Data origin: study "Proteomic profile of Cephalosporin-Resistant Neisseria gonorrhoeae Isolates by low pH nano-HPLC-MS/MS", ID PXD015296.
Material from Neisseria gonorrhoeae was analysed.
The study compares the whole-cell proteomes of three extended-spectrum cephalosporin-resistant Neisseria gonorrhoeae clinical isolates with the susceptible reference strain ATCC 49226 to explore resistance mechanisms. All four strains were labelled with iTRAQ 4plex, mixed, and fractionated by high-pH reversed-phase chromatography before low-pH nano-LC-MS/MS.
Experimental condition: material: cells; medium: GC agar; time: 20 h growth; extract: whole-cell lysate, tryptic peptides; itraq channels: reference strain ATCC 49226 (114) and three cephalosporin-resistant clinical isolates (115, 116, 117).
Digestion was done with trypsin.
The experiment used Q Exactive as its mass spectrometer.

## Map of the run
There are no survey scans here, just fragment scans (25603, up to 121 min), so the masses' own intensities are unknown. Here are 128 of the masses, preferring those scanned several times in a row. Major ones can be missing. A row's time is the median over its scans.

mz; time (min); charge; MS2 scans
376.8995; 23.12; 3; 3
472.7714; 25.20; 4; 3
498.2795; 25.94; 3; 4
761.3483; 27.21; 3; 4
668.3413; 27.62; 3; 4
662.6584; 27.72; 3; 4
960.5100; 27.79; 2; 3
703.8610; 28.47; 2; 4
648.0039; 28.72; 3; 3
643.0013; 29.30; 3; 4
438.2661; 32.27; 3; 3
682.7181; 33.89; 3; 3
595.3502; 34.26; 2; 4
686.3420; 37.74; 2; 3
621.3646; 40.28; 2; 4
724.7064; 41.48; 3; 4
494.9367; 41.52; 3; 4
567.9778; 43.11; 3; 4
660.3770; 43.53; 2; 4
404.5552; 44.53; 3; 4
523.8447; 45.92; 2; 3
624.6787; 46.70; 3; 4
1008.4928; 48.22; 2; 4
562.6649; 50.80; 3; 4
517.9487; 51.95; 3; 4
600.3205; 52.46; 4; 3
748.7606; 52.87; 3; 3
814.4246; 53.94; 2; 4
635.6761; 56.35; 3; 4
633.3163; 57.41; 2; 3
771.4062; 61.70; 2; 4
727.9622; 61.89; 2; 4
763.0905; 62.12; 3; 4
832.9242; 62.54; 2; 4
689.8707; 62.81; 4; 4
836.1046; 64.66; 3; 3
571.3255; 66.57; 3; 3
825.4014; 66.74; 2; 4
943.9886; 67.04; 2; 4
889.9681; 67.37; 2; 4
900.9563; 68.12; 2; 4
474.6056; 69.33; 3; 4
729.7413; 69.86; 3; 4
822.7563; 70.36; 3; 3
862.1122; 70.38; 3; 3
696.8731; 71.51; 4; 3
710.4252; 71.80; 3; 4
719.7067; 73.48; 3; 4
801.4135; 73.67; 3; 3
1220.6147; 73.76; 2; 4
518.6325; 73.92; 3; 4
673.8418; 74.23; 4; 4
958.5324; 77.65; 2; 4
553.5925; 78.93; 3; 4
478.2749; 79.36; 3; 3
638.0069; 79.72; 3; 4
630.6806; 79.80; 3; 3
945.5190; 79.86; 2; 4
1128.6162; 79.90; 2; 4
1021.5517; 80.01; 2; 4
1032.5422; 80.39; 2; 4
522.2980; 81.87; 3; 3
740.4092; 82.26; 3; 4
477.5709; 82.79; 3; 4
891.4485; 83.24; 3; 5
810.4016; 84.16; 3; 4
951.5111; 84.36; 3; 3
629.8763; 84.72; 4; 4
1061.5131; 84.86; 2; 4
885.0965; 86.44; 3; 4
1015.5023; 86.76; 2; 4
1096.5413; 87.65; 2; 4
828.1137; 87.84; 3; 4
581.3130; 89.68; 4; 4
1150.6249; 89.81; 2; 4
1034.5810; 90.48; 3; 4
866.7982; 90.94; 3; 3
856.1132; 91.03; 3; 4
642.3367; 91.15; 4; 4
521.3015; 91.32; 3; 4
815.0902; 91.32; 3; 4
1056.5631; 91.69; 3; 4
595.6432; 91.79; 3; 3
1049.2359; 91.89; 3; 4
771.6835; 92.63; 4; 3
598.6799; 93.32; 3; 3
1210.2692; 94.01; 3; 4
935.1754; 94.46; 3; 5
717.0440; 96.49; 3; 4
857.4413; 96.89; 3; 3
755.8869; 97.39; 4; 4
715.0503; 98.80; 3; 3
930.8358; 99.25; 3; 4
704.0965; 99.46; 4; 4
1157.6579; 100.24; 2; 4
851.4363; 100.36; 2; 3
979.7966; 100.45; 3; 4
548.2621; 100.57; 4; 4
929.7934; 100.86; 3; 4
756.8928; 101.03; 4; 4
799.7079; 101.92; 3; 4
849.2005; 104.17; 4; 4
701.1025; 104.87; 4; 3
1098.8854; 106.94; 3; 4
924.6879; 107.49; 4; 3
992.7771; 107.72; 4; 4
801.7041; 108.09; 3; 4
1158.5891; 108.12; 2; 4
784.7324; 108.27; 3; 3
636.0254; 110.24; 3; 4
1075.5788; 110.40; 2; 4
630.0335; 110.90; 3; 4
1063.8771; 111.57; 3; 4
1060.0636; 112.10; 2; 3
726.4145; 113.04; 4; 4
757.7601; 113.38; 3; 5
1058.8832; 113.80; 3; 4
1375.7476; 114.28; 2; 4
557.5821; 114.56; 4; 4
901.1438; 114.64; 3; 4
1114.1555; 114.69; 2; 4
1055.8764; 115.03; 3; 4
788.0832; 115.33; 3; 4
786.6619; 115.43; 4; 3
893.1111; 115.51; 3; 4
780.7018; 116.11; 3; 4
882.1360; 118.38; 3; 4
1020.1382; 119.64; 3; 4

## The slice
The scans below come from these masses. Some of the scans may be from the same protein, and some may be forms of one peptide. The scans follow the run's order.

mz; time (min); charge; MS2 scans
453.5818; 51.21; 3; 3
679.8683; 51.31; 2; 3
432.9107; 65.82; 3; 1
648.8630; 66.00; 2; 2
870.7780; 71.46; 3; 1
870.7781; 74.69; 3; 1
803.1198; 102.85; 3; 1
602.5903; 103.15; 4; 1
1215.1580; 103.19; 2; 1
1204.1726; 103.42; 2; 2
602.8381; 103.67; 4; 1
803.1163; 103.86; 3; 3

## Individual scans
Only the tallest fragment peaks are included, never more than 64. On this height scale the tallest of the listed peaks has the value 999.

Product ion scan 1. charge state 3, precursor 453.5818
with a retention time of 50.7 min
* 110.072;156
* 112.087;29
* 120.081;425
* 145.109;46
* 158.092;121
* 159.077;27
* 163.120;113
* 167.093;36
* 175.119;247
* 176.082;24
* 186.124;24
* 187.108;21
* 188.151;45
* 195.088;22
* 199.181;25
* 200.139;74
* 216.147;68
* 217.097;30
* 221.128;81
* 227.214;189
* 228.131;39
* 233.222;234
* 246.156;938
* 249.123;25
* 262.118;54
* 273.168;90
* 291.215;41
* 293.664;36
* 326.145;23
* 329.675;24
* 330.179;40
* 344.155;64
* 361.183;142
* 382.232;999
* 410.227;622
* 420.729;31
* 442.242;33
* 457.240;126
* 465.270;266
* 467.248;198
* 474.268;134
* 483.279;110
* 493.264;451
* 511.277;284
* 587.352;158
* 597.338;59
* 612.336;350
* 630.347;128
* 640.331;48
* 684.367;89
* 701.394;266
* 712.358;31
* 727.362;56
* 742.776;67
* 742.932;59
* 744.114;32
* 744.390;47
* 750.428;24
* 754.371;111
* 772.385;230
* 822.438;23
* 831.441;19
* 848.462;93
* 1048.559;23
Proposed peptides:
- (itraq4)-AGHTFNLLDAR: 0.99
Source protein: Glycine--tRNA ligase alpha subunit (glyQ, B4RJG2)
Fragment matches: y1+ at 175.119, y2+ at 246.156, y3+ at 361.183, y4+ at 474.268, y5+ at 587.352, y6+ at 701.394, y7+ at 848.462, b1+ at 216.147, b2+ at 273.168, b3+ at 410.227, b4+ at 511.277, b5++ at 329.675, b6+ at 772.385, y1-NH3+ at 158.092, y3-NH3+ at 344.155, y4-NH3+ at 457.240, y6-NH3+ at 684.367, y7-NH3+ at 831.441, b4-H2O+ at 493.264, b5-H2O+ at 640.331, b6-H2O+ at 754.371, a1+ at 188.151, a3+ at 382.232, a4+ at 483.279, a6+ at 744.390, internal-GH-CO at 167.093, internal-GH at 195.088, internal-TF-CO at 221.128, internal-TF at 249.123, internal-FN at 262.118, H immonium at 110.072, R-NH3 immonium at 112.087, F immonium at 120.081, tag ion at 145.109

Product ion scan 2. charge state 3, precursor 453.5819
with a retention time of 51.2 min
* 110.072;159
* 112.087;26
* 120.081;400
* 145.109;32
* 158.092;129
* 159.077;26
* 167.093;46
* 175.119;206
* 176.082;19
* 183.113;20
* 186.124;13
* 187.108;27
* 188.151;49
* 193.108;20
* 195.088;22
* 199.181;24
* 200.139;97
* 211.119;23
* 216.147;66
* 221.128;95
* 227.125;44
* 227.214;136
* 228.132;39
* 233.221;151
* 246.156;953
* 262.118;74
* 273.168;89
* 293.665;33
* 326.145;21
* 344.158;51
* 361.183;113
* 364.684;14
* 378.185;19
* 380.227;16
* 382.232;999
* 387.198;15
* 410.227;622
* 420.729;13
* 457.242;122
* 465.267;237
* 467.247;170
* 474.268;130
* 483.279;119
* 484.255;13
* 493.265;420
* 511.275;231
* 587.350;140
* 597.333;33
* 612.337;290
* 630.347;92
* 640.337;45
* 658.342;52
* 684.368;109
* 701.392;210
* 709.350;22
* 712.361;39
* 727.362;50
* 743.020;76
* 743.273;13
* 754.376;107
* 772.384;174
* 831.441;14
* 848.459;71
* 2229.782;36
The same precursor as scan 1. Recurring here: scan 1's b6+, y1+, y2+, y3+, y4+, y5+, y6+ and y7+.
Proposed peptides:
- (itraq4)-AGHTFNLLDAR: 0.99
Source protein: Glycine--tRNA ligase alpha subunit (glyQ, B4RJG2)
Fragment matches: y1+ at 175.119, y2+ at 246.156, y3+ at 361.183, y4+ at 474.268, y5+ at 587.350, y6+ at 701.392, y7+ at 848.459, b1+ at 216.147, b2+ at 273.168, b3+ at 410.227, b4+ at 511.275, b5+ at 658.342, b6+ at 772.384, y1-NH3+ at 158.092, y3-NH3+ at 344.158, y4-NH3+ at 457.242, y6-NH3+ at 684.368, y7-NH3+ at 831.441, b4-H2O+ at 493.265, b5-H2O+ at 640.337, b6-H2O+ at 754.376, b6-NH3++ at 378.185, a1+ at 188.151, a3+ at 382.232, a4+ at 483.279, a5+ at 630.347, internal-GH-CO at 167.093, internal-GH at 195.088, internal-NL-CO at 200.139, internal-NL at 228.132, internal-FN at 262.118, H immonium at 110.072, R-NH3 immonium at 112.087, F immonium at 120.081, tag ion at 145.109

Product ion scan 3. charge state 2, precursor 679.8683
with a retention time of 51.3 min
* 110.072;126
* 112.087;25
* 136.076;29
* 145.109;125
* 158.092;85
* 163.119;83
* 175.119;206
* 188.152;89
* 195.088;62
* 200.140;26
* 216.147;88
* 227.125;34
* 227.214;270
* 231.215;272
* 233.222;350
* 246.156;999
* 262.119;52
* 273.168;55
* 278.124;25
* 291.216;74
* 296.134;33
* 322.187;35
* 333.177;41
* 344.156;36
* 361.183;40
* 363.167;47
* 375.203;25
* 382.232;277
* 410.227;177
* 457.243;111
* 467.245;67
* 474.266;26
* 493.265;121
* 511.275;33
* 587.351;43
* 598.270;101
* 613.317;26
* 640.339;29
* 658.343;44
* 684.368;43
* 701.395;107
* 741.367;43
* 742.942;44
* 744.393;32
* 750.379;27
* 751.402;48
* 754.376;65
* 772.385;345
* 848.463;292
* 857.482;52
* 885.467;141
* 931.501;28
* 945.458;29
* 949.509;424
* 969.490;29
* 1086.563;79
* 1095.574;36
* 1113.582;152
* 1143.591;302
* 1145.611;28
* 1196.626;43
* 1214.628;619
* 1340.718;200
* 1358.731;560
Same neutral mass as scan 1, in a different charge state. Shared peaks include scan 1's b6+, y1+, y2+, y3+, y4+, y5+, y6+ and y7+.
Proposed peptides:
- (itraq4)-AGHTFNLLDAR: 0.99
Source protein: Glycine--tRNA ligase alpha subunit (glyQ, B4RJG2)
Fragment matches: y1+ at 175.119, y2+ at 246.156, y3+ at 361.183, y4+ at 474.266, y5+ at 587.351, y6+ at 701.395, y7+ at 848.463, y8+ at 949.509, y9+ at 1086.563, y10+ at 1143.591, b1+ at 216.147, b2+ at 273.168, b3+ at 410.227, b4+ at 511.275, b5+ at 658.343, b6+ at 772.385, b7+ at 885.467, b9+ at 1113.582, y1-NH3+ at 158.092, y3-NH3+ at 344.156, y4-NH3+ at 457.243, y6-NH3+ at 684.368, y8-H2O+ at 931.501, b4-H2O+ at 493.265, b5-H2O+ at 640.339, b6-H2O+ at 754.376, b9-H2O+ at 1095.574, a1+ at 188.152, a3+ at 382.232, a6+ at 744.393, parent+ at 1358.731, internal-GH at 195.088, internal-FN at 262.119, internal-GHT-H2O at 278.124, internal-GHT at 296.134, internal-TFN at 363.167, internal-FNL at 375.203, H immonium at 110.072, R-NH3 immonium at 112.087, tag ion at 145.109

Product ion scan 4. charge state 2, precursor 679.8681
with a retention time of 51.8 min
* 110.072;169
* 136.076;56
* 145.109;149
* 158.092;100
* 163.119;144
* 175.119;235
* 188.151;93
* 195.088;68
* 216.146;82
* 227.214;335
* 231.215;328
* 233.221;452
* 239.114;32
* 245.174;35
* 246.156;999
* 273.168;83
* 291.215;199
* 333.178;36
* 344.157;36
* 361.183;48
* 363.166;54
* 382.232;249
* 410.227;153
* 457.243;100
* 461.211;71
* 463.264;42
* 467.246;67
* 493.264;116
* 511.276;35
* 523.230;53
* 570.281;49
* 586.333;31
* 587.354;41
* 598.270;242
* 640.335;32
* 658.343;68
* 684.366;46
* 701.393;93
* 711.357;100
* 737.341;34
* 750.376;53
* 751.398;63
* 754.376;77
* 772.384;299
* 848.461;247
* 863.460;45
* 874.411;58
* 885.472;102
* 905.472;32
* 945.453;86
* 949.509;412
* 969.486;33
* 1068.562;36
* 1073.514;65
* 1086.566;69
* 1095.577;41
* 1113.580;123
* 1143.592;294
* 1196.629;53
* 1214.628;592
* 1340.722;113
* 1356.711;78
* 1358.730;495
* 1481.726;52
Same precursor as scan 3. The peaks in common include that scan's y2+, y3+, y5+, y6+, y7+, y8+, y9+ and y10+.
Proposed peptides:
- (itraq4)-AGHTFNLLDAR: 0.99
Source protein: Glycine--tRNA ligase alpha subunit (glyQ, B4RJG2)
Fragment matches: y1+ at 175.119, y2+ at 246.156, y3+ at 361.183, y5+ at 587.354, y6+ at 701.393, y7+ at 848.461, y8+ at 949.509, y9+ at 1086.566, y10+ at 1143.592, b1+ at 216.146, b2+ at 273.168, b3+ at 410.227, b4+ at 511.276, b5+ at 658.343, b6+ at 772.384, b7+ at 885.472, b9+ at 1113.580, y1-NH3+ at 158.092, y3-NH3+ at 344.157, y4-NH3+ at 457.243, y6-NH3+ at 684.366, y9-H2O+ at 1068.562, b4-H2O+ at 493.264, b5-H2O+ at 640.335, b6-H2O+ at 754.376, b9-H2O+ at 1095.577, a1+ at 188.151, a2+ at 245.174, a3+ at 382.232, parent+ at 1358.730, internal-GH at 195.088, internal-HT at 239.114, internal-TFN at 363.166, H immonium at 110.072, tag ion at 145.109

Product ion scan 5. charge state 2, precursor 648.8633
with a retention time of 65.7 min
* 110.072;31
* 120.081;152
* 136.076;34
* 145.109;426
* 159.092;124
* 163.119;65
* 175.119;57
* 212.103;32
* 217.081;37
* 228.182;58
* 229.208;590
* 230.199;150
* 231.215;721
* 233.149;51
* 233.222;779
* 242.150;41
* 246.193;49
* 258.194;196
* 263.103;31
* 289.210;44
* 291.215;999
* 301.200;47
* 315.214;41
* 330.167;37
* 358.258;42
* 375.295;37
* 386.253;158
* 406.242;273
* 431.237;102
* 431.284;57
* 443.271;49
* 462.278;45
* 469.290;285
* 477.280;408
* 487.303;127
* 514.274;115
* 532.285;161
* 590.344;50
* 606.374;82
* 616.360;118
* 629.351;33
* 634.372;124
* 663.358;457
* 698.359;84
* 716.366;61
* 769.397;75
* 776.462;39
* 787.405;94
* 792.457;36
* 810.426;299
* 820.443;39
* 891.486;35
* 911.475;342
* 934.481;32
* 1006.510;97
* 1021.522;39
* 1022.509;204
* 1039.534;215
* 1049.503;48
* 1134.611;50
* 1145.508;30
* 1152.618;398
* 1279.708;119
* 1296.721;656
Proposed peptides:
- (itraq4)-LQTFWADK(itraq4): 0.99
Source protein: Glycine--tRNA ligase alpha subunit (glyQ, B4RJG2)
Fragment matches: y1+ at 291.215, y2+ at 406.242, y3+ at 477.280, y4+ at 663.358, y5+ at 810.426, y6+ at 911.475, y7+ at 1039.534, b1+ at 258.194, b2+ at 386.253, b3+ at 487.303, b4+ at 634.372, b5+ at 820.443, b6+ at 891.486, b7+ at 1006.510, y7-H2O+ at 1021.522, y7-NH3+ at 1022.509, b3-H2O+ at 469.290, b4-H2O+ at 616.360, a1+ at 230.199, a2+ at 358.258, a4+ at 606.374, a5+ at 792.457, parent+ at 1296.721, F immonium at 120.081, W immonium at 159.092, tag ion at 145.109

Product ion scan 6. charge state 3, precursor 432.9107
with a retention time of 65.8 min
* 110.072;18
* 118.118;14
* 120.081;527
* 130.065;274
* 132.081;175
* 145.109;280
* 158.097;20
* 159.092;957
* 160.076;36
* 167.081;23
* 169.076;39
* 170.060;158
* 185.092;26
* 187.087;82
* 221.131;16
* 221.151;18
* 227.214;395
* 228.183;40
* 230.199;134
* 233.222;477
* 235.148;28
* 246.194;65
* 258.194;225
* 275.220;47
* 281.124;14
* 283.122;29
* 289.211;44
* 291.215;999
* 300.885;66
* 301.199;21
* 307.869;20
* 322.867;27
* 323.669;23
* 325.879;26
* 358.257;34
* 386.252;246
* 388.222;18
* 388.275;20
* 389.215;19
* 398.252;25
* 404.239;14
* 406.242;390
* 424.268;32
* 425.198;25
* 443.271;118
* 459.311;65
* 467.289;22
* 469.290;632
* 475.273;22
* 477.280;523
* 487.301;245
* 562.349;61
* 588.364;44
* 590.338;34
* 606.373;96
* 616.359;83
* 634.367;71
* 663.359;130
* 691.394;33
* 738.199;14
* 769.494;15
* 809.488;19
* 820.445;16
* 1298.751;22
The same neutral mass as scan 5, in a different charge state and at about the same time. The peaks in common include scan 5's b2+, b3+, b4+, b5+, y1+, y2+, y3+ and y4+.
Proposed peptides:
- (itraq4)-LQTFWADK(itraq4): 0.99
Source protein: Glycine--tRNA ligase alpha subunit (glyQ, B4RJG2)
Fragment matches: y1+ at 291.215, y2+ at 406.242, y3+ at 477.280, y4+ at 663.359, b1+ at 258.194, b2+ at 386.252, b3+ at 487.301, b4+ at 634.367, b5+ at 820.445, y2-NH3+ at 389.215, y4-NH3++ at 323.669, b3-H2O+ at 469.290, b4-H2O+ at 616.359, a1+ at 230.199, a2+ at 358.257, a4+ at 606.373, F immonium at 120.081, W immonium at 159.092, tag ion at 145.109

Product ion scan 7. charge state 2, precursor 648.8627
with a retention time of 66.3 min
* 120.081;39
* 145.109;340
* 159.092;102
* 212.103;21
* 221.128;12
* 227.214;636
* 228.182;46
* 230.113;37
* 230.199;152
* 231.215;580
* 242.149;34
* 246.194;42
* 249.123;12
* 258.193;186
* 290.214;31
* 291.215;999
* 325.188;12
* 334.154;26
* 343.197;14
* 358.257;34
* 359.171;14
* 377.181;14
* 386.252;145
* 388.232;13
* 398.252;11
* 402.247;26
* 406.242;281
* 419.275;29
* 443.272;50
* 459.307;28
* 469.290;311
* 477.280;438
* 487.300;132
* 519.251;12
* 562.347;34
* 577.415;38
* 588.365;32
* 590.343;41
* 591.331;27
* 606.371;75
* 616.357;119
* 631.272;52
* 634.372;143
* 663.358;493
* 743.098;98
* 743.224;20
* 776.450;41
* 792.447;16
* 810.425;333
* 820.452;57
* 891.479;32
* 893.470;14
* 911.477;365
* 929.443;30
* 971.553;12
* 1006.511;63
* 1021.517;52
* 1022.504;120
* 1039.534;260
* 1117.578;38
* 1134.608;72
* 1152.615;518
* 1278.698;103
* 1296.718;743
The same neutral mass as scan 6, at another charge and at about the same time. Shared peaks include scan 6's b2+, b3+, b4+, b5+, y1+, y2+, y3+ and y4+.
Proposed peptides:
- (itraq4)-LQTFWADK(itraq4): 0.99
Source protein: Glycine--tRNA ligase alpha subunit (glyQ, B4RJG2)
Fragment matches: y1+ at 291.215, y2+ at 406.242, y3+ at 477.280, y4+ at 663.358, y5+ at 810.425, y6+ at 911.477, y7+ at 1039.534, b1+ at 258.193, b2+ at 386.252, b3+ at 487.300, b4+ at 634.372, b5+ at 820.452, b6+ at 891.479, b7+ at 1006.511, y2-H2O+ at 388.232, y6-H2O+ at 893.470, y7-H2O+ at 1021.517, y7-NH3+ at 1022.504, b3-H2O+ at 469.290, b4-H2O+ at 616.357, a1+ at 230.199, a2+ at 358.257, a3+ at 459.307, a4+ at 606.371, parent+ at 1296.718, internal-QT-H2O at 212.103, internal-TF-CO at 221.128, internal-QT at 230.113, internal-TF at 249.123, internal-FW at 334.154, internal-QTF-H2O at 359.171, internal-QTF at 377.181, F immonium at 120.081, W immonium at 159.092, tag ion at 145.109

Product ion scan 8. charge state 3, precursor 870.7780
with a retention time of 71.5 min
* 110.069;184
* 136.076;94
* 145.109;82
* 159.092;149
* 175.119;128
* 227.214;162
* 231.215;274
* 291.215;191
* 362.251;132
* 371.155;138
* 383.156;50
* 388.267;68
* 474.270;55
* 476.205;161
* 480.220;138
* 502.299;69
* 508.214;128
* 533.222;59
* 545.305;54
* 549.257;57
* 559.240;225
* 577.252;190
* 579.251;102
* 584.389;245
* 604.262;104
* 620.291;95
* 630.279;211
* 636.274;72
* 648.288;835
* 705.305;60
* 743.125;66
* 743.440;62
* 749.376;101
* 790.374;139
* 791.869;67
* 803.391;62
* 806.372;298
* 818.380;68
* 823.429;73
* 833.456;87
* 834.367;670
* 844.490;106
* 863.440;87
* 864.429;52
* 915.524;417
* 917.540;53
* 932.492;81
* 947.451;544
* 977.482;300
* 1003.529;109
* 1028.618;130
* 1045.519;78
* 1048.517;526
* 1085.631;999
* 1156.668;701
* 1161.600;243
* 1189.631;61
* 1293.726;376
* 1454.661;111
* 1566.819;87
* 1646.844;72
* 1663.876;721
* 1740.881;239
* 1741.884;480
Proposed peptides:
- (itraq4)-GC(cam)NTAWIPGTDHAGIATQIVVER: 0.99
Source protein: Valine--tRNA ligase (valS, Q5F5W0)
Fragment matches: y1+ at 175.119, y4+ at 502.299, y6+ at 743.440, y7+ at 844.490, y8+ at 915.524, y9+ at 1028.618, y10+ at 1085.631, y11+ at 1156.668, y12+ at 1293.726, y15+ at 1566.819, y16+ at 1663.876, b3+ at 476.205, b4+ at 577.252, b5+ at 648.288, b6+ at 834.367, b7+ at 947.451, b12+ at 1454.661, b14++ at 791.869, y16-NH3+ at 1646.844, y16-H2O++ at 823.429, b4-H2O+ at 559.240, b5-H2O+ at 630.279, a4+ at 549.257, a5+ at 620.291, a6+ at 806.372, internal-PGTD at 371.155, internal-PGTDH at 508.214, internal-PGTDHA at 579.251, H immonium at 110.069, W immonium at 159.092, tag ion at 145.109
Probable second peptide in the scan: (itraq4)-LVGGYDNNALYVSVAAQQQDAK(itraq4) (3+), giving y1+ at 291.215, y2+ at 362.251, b7+ at 863.440, y7+ at 932.492, b8+ at 977.482, y8+ at 1003.529, b9+ at 1048.517, b10+ at 1161.600, y10+ at 1189.631

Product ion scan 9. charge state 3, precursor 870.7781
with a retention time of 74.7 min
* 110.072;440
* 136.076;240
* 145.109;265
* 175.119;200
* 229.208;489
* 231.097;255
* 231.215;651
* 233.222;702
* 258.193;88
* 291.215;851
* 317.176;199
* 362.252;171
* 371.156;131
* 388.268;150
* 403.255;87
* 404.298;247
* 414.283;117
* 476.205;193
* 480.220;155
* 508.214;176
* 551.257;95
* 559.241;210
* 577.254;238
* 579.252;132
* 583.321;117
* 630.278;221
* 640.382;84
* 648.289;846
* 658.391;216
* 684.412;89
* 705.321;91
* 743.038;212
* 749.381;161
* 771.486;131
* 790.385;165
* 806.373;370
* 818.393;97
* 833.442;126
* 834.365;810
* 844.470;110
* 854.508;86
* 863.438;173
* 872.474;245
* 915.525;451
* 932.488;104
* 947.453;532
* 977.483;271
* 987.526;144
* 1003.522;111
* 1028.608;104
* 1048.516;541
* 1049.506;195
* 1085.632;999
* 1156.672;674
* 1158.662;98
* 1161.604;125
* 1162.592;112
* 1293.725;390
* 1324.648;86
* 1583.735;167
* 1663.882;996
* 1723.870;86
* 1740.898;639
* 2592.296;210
Same precursor as scan 8, but 3 min later. Shared peaks include that scan's b7+, y1+, y8+, y9+, y10+, y11+, y12+ and y16+.
Proposed peptides:
- (itraq4)-GC(cam)NTAWIPGTDHAGIATQIVVER: 0.99
Source protein: Valine--tRNA ligase (valS, Q5F5W0)
Fragment matches: y1+ at 175.119, y8+ at 915.525, y9+ at 1028.608, y10+ at 1085.632, y11+ at 1156.672, y12+ at 1293.725, y16+ at 1663.882, b3+ at 476.205, b4+ at 577.254, b5+ at 648.289, b6+ at 834.365, b7+ at 947.453, b4-H2O+ at 559.241, b5-H2O+ at 630.278, a6+ at 806.373, internal-PGTD at 371.156, internal-PGTDH at 508.214, internal-PGTDHA at 579.252, H immonium at 110.072, tag ion at 145.109

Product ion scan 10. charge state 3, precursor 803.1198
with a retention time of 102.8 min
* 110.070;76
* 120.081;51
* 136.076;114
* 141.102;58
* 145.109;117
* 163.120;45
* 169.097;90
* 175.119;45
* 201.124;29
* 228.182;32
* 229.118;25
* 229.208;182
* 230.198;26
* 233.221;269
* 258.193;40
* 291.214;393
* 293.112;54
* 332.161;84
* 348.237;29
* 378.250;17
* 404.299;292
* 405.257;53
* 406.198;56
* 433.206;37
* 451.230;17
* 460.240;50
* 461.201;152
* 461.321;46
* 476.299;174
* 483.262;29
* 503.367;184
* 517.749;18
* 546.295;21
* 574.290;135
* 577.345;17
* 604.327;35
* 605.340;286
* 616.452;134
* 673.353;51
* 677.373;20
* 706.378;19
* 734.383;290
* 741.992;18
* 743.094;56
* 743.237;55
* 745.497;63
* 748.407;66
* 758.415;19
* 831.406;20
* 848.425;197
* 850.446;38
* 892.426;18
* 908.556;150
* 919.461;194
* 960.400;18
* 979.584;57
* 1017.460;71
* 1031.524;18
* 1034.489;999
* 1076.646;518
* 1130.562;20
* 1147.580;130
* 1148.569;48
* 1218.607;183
Proposed peptides:
- (itraq4)-LFAEENADLALPAYELVLK(itraq4): 0.99
Source protein: Glycine--tRNA ligase alpha subunit (glyQ, B4RJG2)
Fragment matches: y1+ at 291.214, y2+ at 404.299, y3+ at 503.367, y4+ at 616.452, y5+ at 745.497, y6+ at 908.556, y7+ at 979.584, y8+ at 1076.646, b1+ at 258.193, b2+ at 405.257, b3+ at 476.299, b4+ at 605.340, b5+ at 734.383, b6+ at 848.425, b7+ at 919.461, b8+ at 1034.489, b9+ at 1147.580, b10+ at 1218.607, b6-NH3+ at 831.406, b8-NH3+ at 1017.460, a1+ at 230.198, a4+ at 577.345, internal-PA-CO at 141.102, internal-PA at 169.097, internal-DL-CO at 201.124, internal-DL at 229.118, internal-YE at 293.112, internal-PAY at 332.161, internal-YEL at 406.198, internal-PAYE at 461.201, internal-PAYEL at 574.290, internal-PAYELV at 673.353, F immonium at 120.081, Y immonium at 136.076, tag ion at 145.109

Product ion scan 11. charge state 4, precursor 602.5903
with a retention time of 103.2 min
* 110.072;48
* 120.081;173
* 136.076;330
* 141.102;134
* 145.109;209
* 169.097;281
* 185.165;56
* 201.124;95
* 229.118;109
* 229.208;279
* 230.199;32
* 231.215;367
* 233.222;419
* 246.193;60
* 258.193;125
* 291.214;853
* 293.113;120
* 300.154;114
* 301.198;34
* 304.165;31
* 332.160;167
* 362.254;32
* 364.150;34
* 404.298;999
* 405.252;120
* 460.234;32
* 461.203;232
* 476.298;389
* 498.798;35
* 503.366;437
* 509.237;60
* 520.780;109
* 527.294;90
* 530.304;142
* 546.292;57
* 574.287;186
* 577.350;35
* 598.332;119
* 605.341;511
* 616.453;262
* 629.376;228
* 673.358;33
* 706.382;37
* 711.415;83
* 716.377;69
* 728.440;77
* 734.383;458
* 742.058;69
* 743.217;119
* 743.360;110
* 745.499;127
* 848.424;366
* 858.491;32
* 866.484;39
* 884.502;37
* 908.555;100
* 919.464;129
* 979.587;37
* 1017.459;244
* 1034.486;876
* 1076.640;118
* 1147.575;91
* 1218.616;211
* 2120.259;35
The same neutral mass as scan 10, in a different charge state and at about the same time. The peaks in common include that scan's y1+, y2+, y3+, y4+, y5+, y6+, y7+ and y8+.
Proposed peptides:
- (itraq4)-LFAEENADLALPAYELVLK(itraq4): 0.99
Source protein: Glycine--tRNA ligase alpha subunit (glyQ, B4RJG2)
Fragment matches: y1+ at 291.214, y2+ at 404.298, y3+ at 503.366, y4+ at 616.453, y5+ at 745.499, y6+ at 908.555, y7+ at 979.587, y8+ at 1076.640, b1+ at 258.193, b3+ at 476.298, b4+ at 605.341, b5+ at 734.383, b6+ at 848.424, b7+ at 919.464, b8+ at 1034.486, b9+ at 1147.575, b10+ at 1218.616, b5-H2O+ at 716.377, b8-NH3+ at 1017.459, a1+ at 230.199, a4+ at 577.350, parent-NH3++++ at 598.332, internal-PA-CO at 141.102, internal-PA at 169.097, internal-DL-CO at 201.124, internal-DL at 229.118, internal-YE at 293.113, internal-ADL at 300.154, internal-PAY at 332.160, internal-AYE at 364.150, internal-PAYE at 461.203, internal-PAYEL at 574.287, internal-PAYELV at 673.358, F immonium at 120.081, Y immonium at 136.076, tag ion at 145.109

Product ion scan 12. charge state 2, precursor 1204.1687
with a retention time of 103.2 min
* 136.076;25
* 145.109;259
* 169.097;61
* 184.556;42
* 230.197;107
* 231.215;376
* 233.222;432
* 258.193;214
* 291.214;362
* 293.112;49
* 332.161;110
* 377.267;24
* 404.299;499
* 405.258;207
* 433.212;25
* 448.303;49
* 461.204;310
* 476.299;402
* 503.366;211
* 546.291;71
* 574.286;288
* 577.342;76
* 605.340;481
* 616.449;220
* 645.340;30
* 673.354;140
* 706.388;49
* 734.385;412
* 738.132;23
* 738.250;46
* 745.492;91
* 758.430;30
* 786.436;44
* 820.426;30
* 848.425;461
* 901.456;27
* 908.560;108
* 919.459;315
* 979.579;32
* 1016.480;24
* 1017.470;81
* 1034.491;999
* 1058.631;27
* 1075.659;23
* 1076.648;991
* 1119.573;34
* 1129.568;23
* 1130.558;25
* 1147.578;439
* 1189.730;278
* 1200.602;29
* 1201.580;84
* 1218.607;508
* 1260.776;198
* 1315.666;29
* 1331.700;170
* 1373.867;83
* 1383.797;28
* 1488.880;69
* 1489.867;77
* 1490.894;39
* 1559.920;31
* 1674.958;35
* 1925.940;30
Same neutral mass as scan 11, in a different charge state and at about the same time. Shared peaks include that scan's y1+, y2+, y3+, y4+, y5+, y6+, y7+ and y8+.
Proposed peptides:
- (itraq4)-LFAEENADLALPAYELVLK(itraq4): 0.99
Source protein: Glycine--tRNA ligase alpha subunit (glyQ, B4RJG2)
Fragment matches: y1+ at 291.214, y2+ at 404.299, y3+ at 503.366, y4+ at 616.449, y5+ at 745.492, y6+ at 908.560, y7+ at 979.579, y8+ at 1076.648, y9+ at 1189.730, y10+ at 1260.776, y11+ at 1373.867, y12+ at 1488.880, y13+ at 1559.920, b1+ at 258.193, b2+ at 405.258, b3+ at 476.299, b4+ at 605.340, b5+ at 734.385, b6+ at 848.425, b7+ at 919.459, b8+ at 1034.491, b9+ at 1147.578, b10+ at 1218.607, b11+ at 1331.700, y8-H2O+ at 1058.631, b7-H2O+ at 901.456, b8-H2O+ at 1016.480, b8-NH3+ at 1017.470, b9-H2O+ at 1129.568, b9-NH3+ at 1130.558, b10-H2O+ at 1200.602, b10-NH3+ at 1201.580, a1+ at 230.197, a2+ at 377.267, a3+ at 448.303, a4+ at 577.342, a5+ at 706.388, a6+ at 820.426, a9+ at 1119.573, internal-PA at 169.097, internal-YE at 293.112, internal-PAY at 332.161, internal-PAYE at 461.204, internal-PAYEL at 574.286, internal-PAYELV at 673.354, Y immonium at 136.076, tag ion at 145.109

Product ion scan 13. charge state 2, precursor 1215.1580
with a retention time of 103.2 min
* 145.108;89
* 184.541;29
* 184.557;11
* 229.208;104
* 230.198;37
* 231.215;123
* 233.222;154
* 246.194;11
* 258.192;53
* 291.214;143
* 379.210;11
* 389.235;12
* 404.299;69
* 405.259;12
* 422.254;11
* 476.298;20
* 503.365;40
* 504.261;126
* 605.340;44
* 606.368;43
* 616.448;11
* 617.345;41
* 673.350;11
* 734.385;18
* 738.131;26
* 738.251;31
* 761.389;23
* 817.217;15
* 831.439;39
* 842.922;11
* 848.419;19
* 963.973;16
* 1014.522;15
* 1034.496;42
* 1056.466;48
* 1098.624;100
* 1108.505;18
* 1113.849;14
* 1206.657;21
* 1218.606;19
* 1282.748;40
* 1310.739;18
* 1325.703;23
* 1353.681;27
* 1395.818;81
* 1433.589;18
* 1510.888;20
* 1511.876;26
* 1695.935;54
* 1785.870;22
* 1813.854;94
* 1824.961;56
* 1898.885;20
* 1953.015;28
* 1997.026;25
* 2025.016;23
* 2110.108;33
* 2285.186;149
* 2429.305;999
Relative to scan 10, the neutral mass is about 21.96 Da heavier. Recurring here: scan 10's b5+, b6+, b8+, b10+, y1+, y2+, y3+ and y4+. Moved by the same mass: that scan's y8+ to 1098.624.
Proposed peptides:
- (itraq4)-LFAEENADLALPAYELVLK(itraq4), carrying a sodium ion in place of a proton (+21.982 Da) at an undetermined site: 0.90
Source protein: Glycine--tRNA ligase alpha subunit (glyQ, B4RJG2)
Fragment matches: y1+ at 291.214, y2+ at 404.299, y3+ at 503.365, y4+ at 616.448, y8+ at 1098.624, y10+ at 1282.748, y11+ at 1395.818, y14+ at 1695.935, y15+ at 1824.961, b1+ at 258.192, b2+ at 405.259, b3+ at 476.298, b4+ at 605.340, b5+ at 734.385, b6+ at 848.419, b8+ at 1034.496, b10+ at 1218.606, b15+ at 1813.854, a1+ at 230.198, a15+ at 1785.870, parent-NH3++ at 1206.657, parent+ at 2429.305, tag ion at 145.108

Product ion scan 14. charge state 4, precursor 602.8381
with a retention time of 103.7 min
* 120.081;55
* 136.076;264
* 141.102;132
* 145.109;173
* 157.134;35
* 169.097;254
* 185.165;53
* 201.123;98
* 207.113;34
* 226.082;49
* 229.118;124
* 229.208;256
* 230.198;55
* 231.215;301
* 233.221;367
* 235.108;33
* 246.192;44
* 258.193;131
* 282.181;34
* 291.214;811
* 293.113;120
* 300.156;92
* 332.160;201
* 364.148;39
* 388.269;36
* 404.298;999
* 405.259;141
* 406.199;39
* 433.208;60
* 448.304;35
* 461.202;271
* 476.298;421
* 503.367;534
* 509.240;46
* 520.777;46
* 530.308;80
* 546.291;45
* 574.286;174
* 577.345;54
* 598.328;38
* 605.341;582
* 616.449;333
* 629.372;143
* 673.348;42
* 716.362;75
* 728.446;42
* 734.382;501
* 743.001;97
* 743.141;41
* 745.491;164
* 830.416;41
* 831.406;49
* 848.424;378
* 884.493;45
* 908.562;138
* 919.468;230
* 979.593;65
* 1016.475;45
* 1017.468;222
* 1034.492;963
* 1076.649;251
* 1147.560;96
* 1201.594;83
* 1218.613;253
Proposed peptides:
- (itraq4)-LFAEENADLALPAYELVLK(itraq4) selected as M+1: 0.99
Source protein: Glycine--tRNA ligase alpha subunit (glyQ, B4RJG2)
Fragment matches: y1+ at 291.214, y2+ at 404.298, y3+ at 503.367, y4+ at 616.449, y5+ at 745.491, y6+ at 908.562, y7+ at 979.593, y8+ at 1076.649, b1+ at 258.193, b2+ at 405.259, b3+ at 476.298, b4+ at 605.341, b5+ at 734.382, b6+ at 848.424, b7+ at 919.468, b8+ at 1034.492, b9+ at 1147.560, b10+ at 1218.613, y8-NH3++ at 530.308, b6-H2O+ at 830.416, b6-NH3+ at 831.406, b8-H2O+ at 1016.475, b8-NH3+ at 1017.468, b10-NH3+ at 1201.594, a1+ at 230.198, a3+ at 448.304, a4+ at 577.345, parent-NH3++++ at 598.328, internal-PA-CO at 141.102, internal-PA at 169.097, internal-DL-CO at 201.123, internal-AY-CO at 207.113, internal-DL at 229.118, internal-AY at 235.108, internal-ALP at 282.181, internal-YE at 293.113, internal-ADL at 300.156, internal-PAY at 332.160, internal-AYE at 364.148, internal-YEL at 406.199, internal-PAYE at 461.202, internal-PAYEL at 574.286, F immonium at 120.081, Y immonium at 136.076, tag ion at 145.109

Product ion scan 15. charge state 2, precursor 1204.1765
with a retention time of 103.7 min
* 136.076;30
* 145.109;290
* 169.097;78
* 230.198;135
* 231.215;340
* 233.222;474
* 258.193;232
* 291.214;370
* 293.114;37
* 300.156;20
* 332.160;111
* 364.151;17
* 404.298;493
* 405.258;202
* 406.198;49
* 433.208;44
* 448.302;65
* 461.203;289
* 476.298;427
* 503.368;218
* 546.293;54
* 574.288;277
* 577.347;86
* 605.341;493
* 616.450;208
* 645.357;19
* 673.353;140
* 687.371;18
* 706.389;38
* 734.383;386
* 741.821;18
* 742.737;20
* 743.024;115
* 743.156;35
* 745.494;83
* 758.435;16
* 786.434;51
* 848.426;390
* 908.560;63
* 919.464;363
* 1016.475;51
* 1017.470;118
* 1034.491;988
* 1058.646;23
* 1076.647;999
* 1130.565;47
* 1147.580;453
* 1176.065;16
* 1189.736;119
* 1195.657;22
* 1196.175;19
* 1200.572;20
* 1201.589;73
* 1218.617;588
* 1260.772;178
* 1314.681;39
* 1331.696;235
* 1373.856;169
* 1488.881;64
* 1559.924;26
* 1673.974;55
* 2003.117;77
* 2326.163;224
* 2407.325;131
The same neutral mass as scan 10, at another charge. Recurring here: that scan's b10+, y1+, y2+, y3+, y4+, y5+, y6+ and y8+.
Proposed peptides:
- (itraq4)-LFAEENADLALPAYELVLK(itraq4): 0.99
Source protein: Glycine--tRNA ligase alpha subunit (glyQ, B4RJG2)
Fragment matches: y1+ at 291.214, y2+ at 404.298, y3+ at 503.368, y4+ at 616.450, y5+ at 745.494, y6+ at 908.560, y8+ at 1076.647, y9+ at 1189.736, y10+ at 1260.772, y11+ at 1373.856, y12+ at 1488.881, y13+ at 1559.924, y14+ at 1673.974, b1+ at 258.193, b2+ at 405.258, b3+ at 476.298, b4+ at 605.341, b5+ at 734.383, b6+ at 848.426, b7+ at 919.464, b8+ at 1034.491, b9+ at 1147.580, b10+ at 1218.617, b11+ at 1331.696, y8-H2O+ at 1058.646, b8-H2O+ at 1016.475, b8-NH3+ at 1017.470, b10-NH3+ at 1201.589, b11-NH3+ at 1314.681, a1+ at 230.198, a3+ at 448.302, a4+ at 577.347, a5+ at 706.389, parent-NH3++ at 1195.657, parent+ at 2407.325, internal-PA at 169.097, internal-YE at 293.114, internal-ADL at 300.156, internal-PAY at 332.160, internal-AYE at 364.151, internal-YEL at 406.198, internal-PAYE at 461.203, internal-PAYEL at 574.288, internal-PAYELV at 673.353, Y immonium at 136.076, tag ion at 145.109

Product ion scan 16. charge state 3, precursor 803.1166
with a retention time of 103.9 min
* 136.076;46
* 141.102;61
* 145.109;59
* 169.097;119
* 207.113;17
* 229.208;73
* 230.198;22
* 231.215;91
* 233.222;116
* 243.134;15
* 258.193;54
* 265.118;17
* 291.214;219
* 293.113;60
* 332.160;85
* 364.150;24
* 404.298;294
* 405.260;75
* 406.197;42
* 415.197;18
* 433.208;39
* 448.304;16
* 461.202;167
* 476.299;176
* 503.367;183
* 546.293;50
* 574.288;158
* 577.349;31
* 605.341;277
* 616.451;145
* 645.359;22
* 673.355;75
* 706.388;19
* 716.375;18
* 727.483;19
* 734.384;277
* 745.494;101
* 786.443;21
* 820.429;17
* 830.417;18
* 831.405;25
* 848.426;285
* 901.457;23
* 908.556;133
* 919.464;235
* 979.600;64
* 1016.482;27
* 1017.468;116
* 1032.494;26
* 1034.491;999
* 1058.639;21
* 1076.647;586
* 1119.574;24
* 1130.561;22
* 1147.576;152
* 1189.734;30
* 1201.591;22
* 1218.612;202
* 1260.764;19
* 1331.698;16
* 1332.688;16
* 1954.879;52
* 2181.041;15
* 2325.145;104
Same neutral mass as scan 11, in a different charge state. The peaks in common include scan 11's y1+, y2+, y3+, y4+, y5+, y6+, y7+ and y8+.
Proposed peptides:
- (itraq4)-LFAEENADLALPAYELVLK(itraq4): 0.99
Source protein: Glycine--tRNA ligase alpha subunit (glyQ, B4RJG2)
Fragment matches: y1+ at 291.214, y2+ at 404.298, y3+ at 503.367, y4+ at 616.451, y5+ at 745.494, y6+ at 908.556, y7+ at 979.600, y8+ at 1076.647, y9+ at 1189.734, y10+ at 1260.764, b1+ at 258.193, b2+ at 405.260, b3+ at 476.299, b4+ at 605.341, b5+ at 734.384, b6+ at 848.426, b7+ at 919.464, b8+ at 1034.491, b9+ at 1147.576, b10+ at 1218.612, b11+ at 1331.698, y5-H2O+ at 727.483, y8-H2O+ at 1058.639, b5-H2O+ at 716.375, b6-H2O+ at 830.417, b6-NH3+ at 831.405, b7-H2O+ at 901.457, b8-H2O+ at 1016.482, b8-NH3+ at 1017.468, b10-NH3+ at 1201.591, a1+ at 230.198, a3+ at 448.304, a4+ at 577.349, a5+ at 706.388, a6+ at 820.429, a9+ at 1119.574, internal-PA-CO at 141.102, internal-PA at 169.097, internal-EL at 243.134, internal-YE-CO at 265.118, internal-YE at 293.113, internal-PAY at 332.160, internal-AYE at 364.150, internal-YEL at 406.197, internal-PAYE at 461.202, internal-PAYEL at 574.288, internal-PAYELV at 673.355, Y immonium at 136.076, tag ion at 145.109

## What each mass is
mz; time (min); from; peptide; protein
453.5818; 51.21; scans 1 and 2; (itraq4)-AGHTFNLLDAR; glyQ
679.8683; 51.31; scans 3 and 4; (itraq4)-AGHTFNLLDAR; glyQ
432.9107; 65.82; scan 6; (itraq4)-LQTFWADK(itraq4); glyQ
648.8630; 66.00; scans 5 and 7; (itraq4)-LQTFWADK(itraq4); glyQ
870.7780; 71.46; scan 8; (itraq4)-GC(cam)NTAWIPGTDHAGIATQIVVER; valS
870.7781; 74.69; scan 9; (itraq4)-GC(cam)NTAWIPGTDHAGIATQIVVER; valS
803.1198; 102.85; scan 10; (itraq4)-LFAEENADLALPAYELVLK(itraq4); glyQ
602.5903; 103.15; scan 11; (itraq4)-LFAEENADLALPAYELVLK(itraq4); glyQ
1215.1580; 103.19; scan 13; (itraq4)-LFAEENADLALPAYELVLK(itraq4) plus a sodium ion in place of a proton (+21.982 Da), site not determined; glyQ
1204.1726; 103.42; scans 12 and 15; (itraq4)-LFAEENADLALPAYELVLK(itraq4); glyQ
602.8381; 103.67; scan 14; (itraq4)-LFAEENADLALPAYELVLK(itraq4) selected as M+1; glyQ
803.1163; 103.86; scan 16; (itraq4)-LFAEENADLALPAYELVLK(itraq4); glyQ

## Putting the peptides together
- Scans 1, 2, 3, 4, 5, 6, 7, 10, 11, 12, 13, 14, 15 and 16: 3 peptides of Glycine--tRNA ligase alpha subunit (glyQ, B4RJG2). These scans cover residues 11-18 and 229-258 of its 298 residues.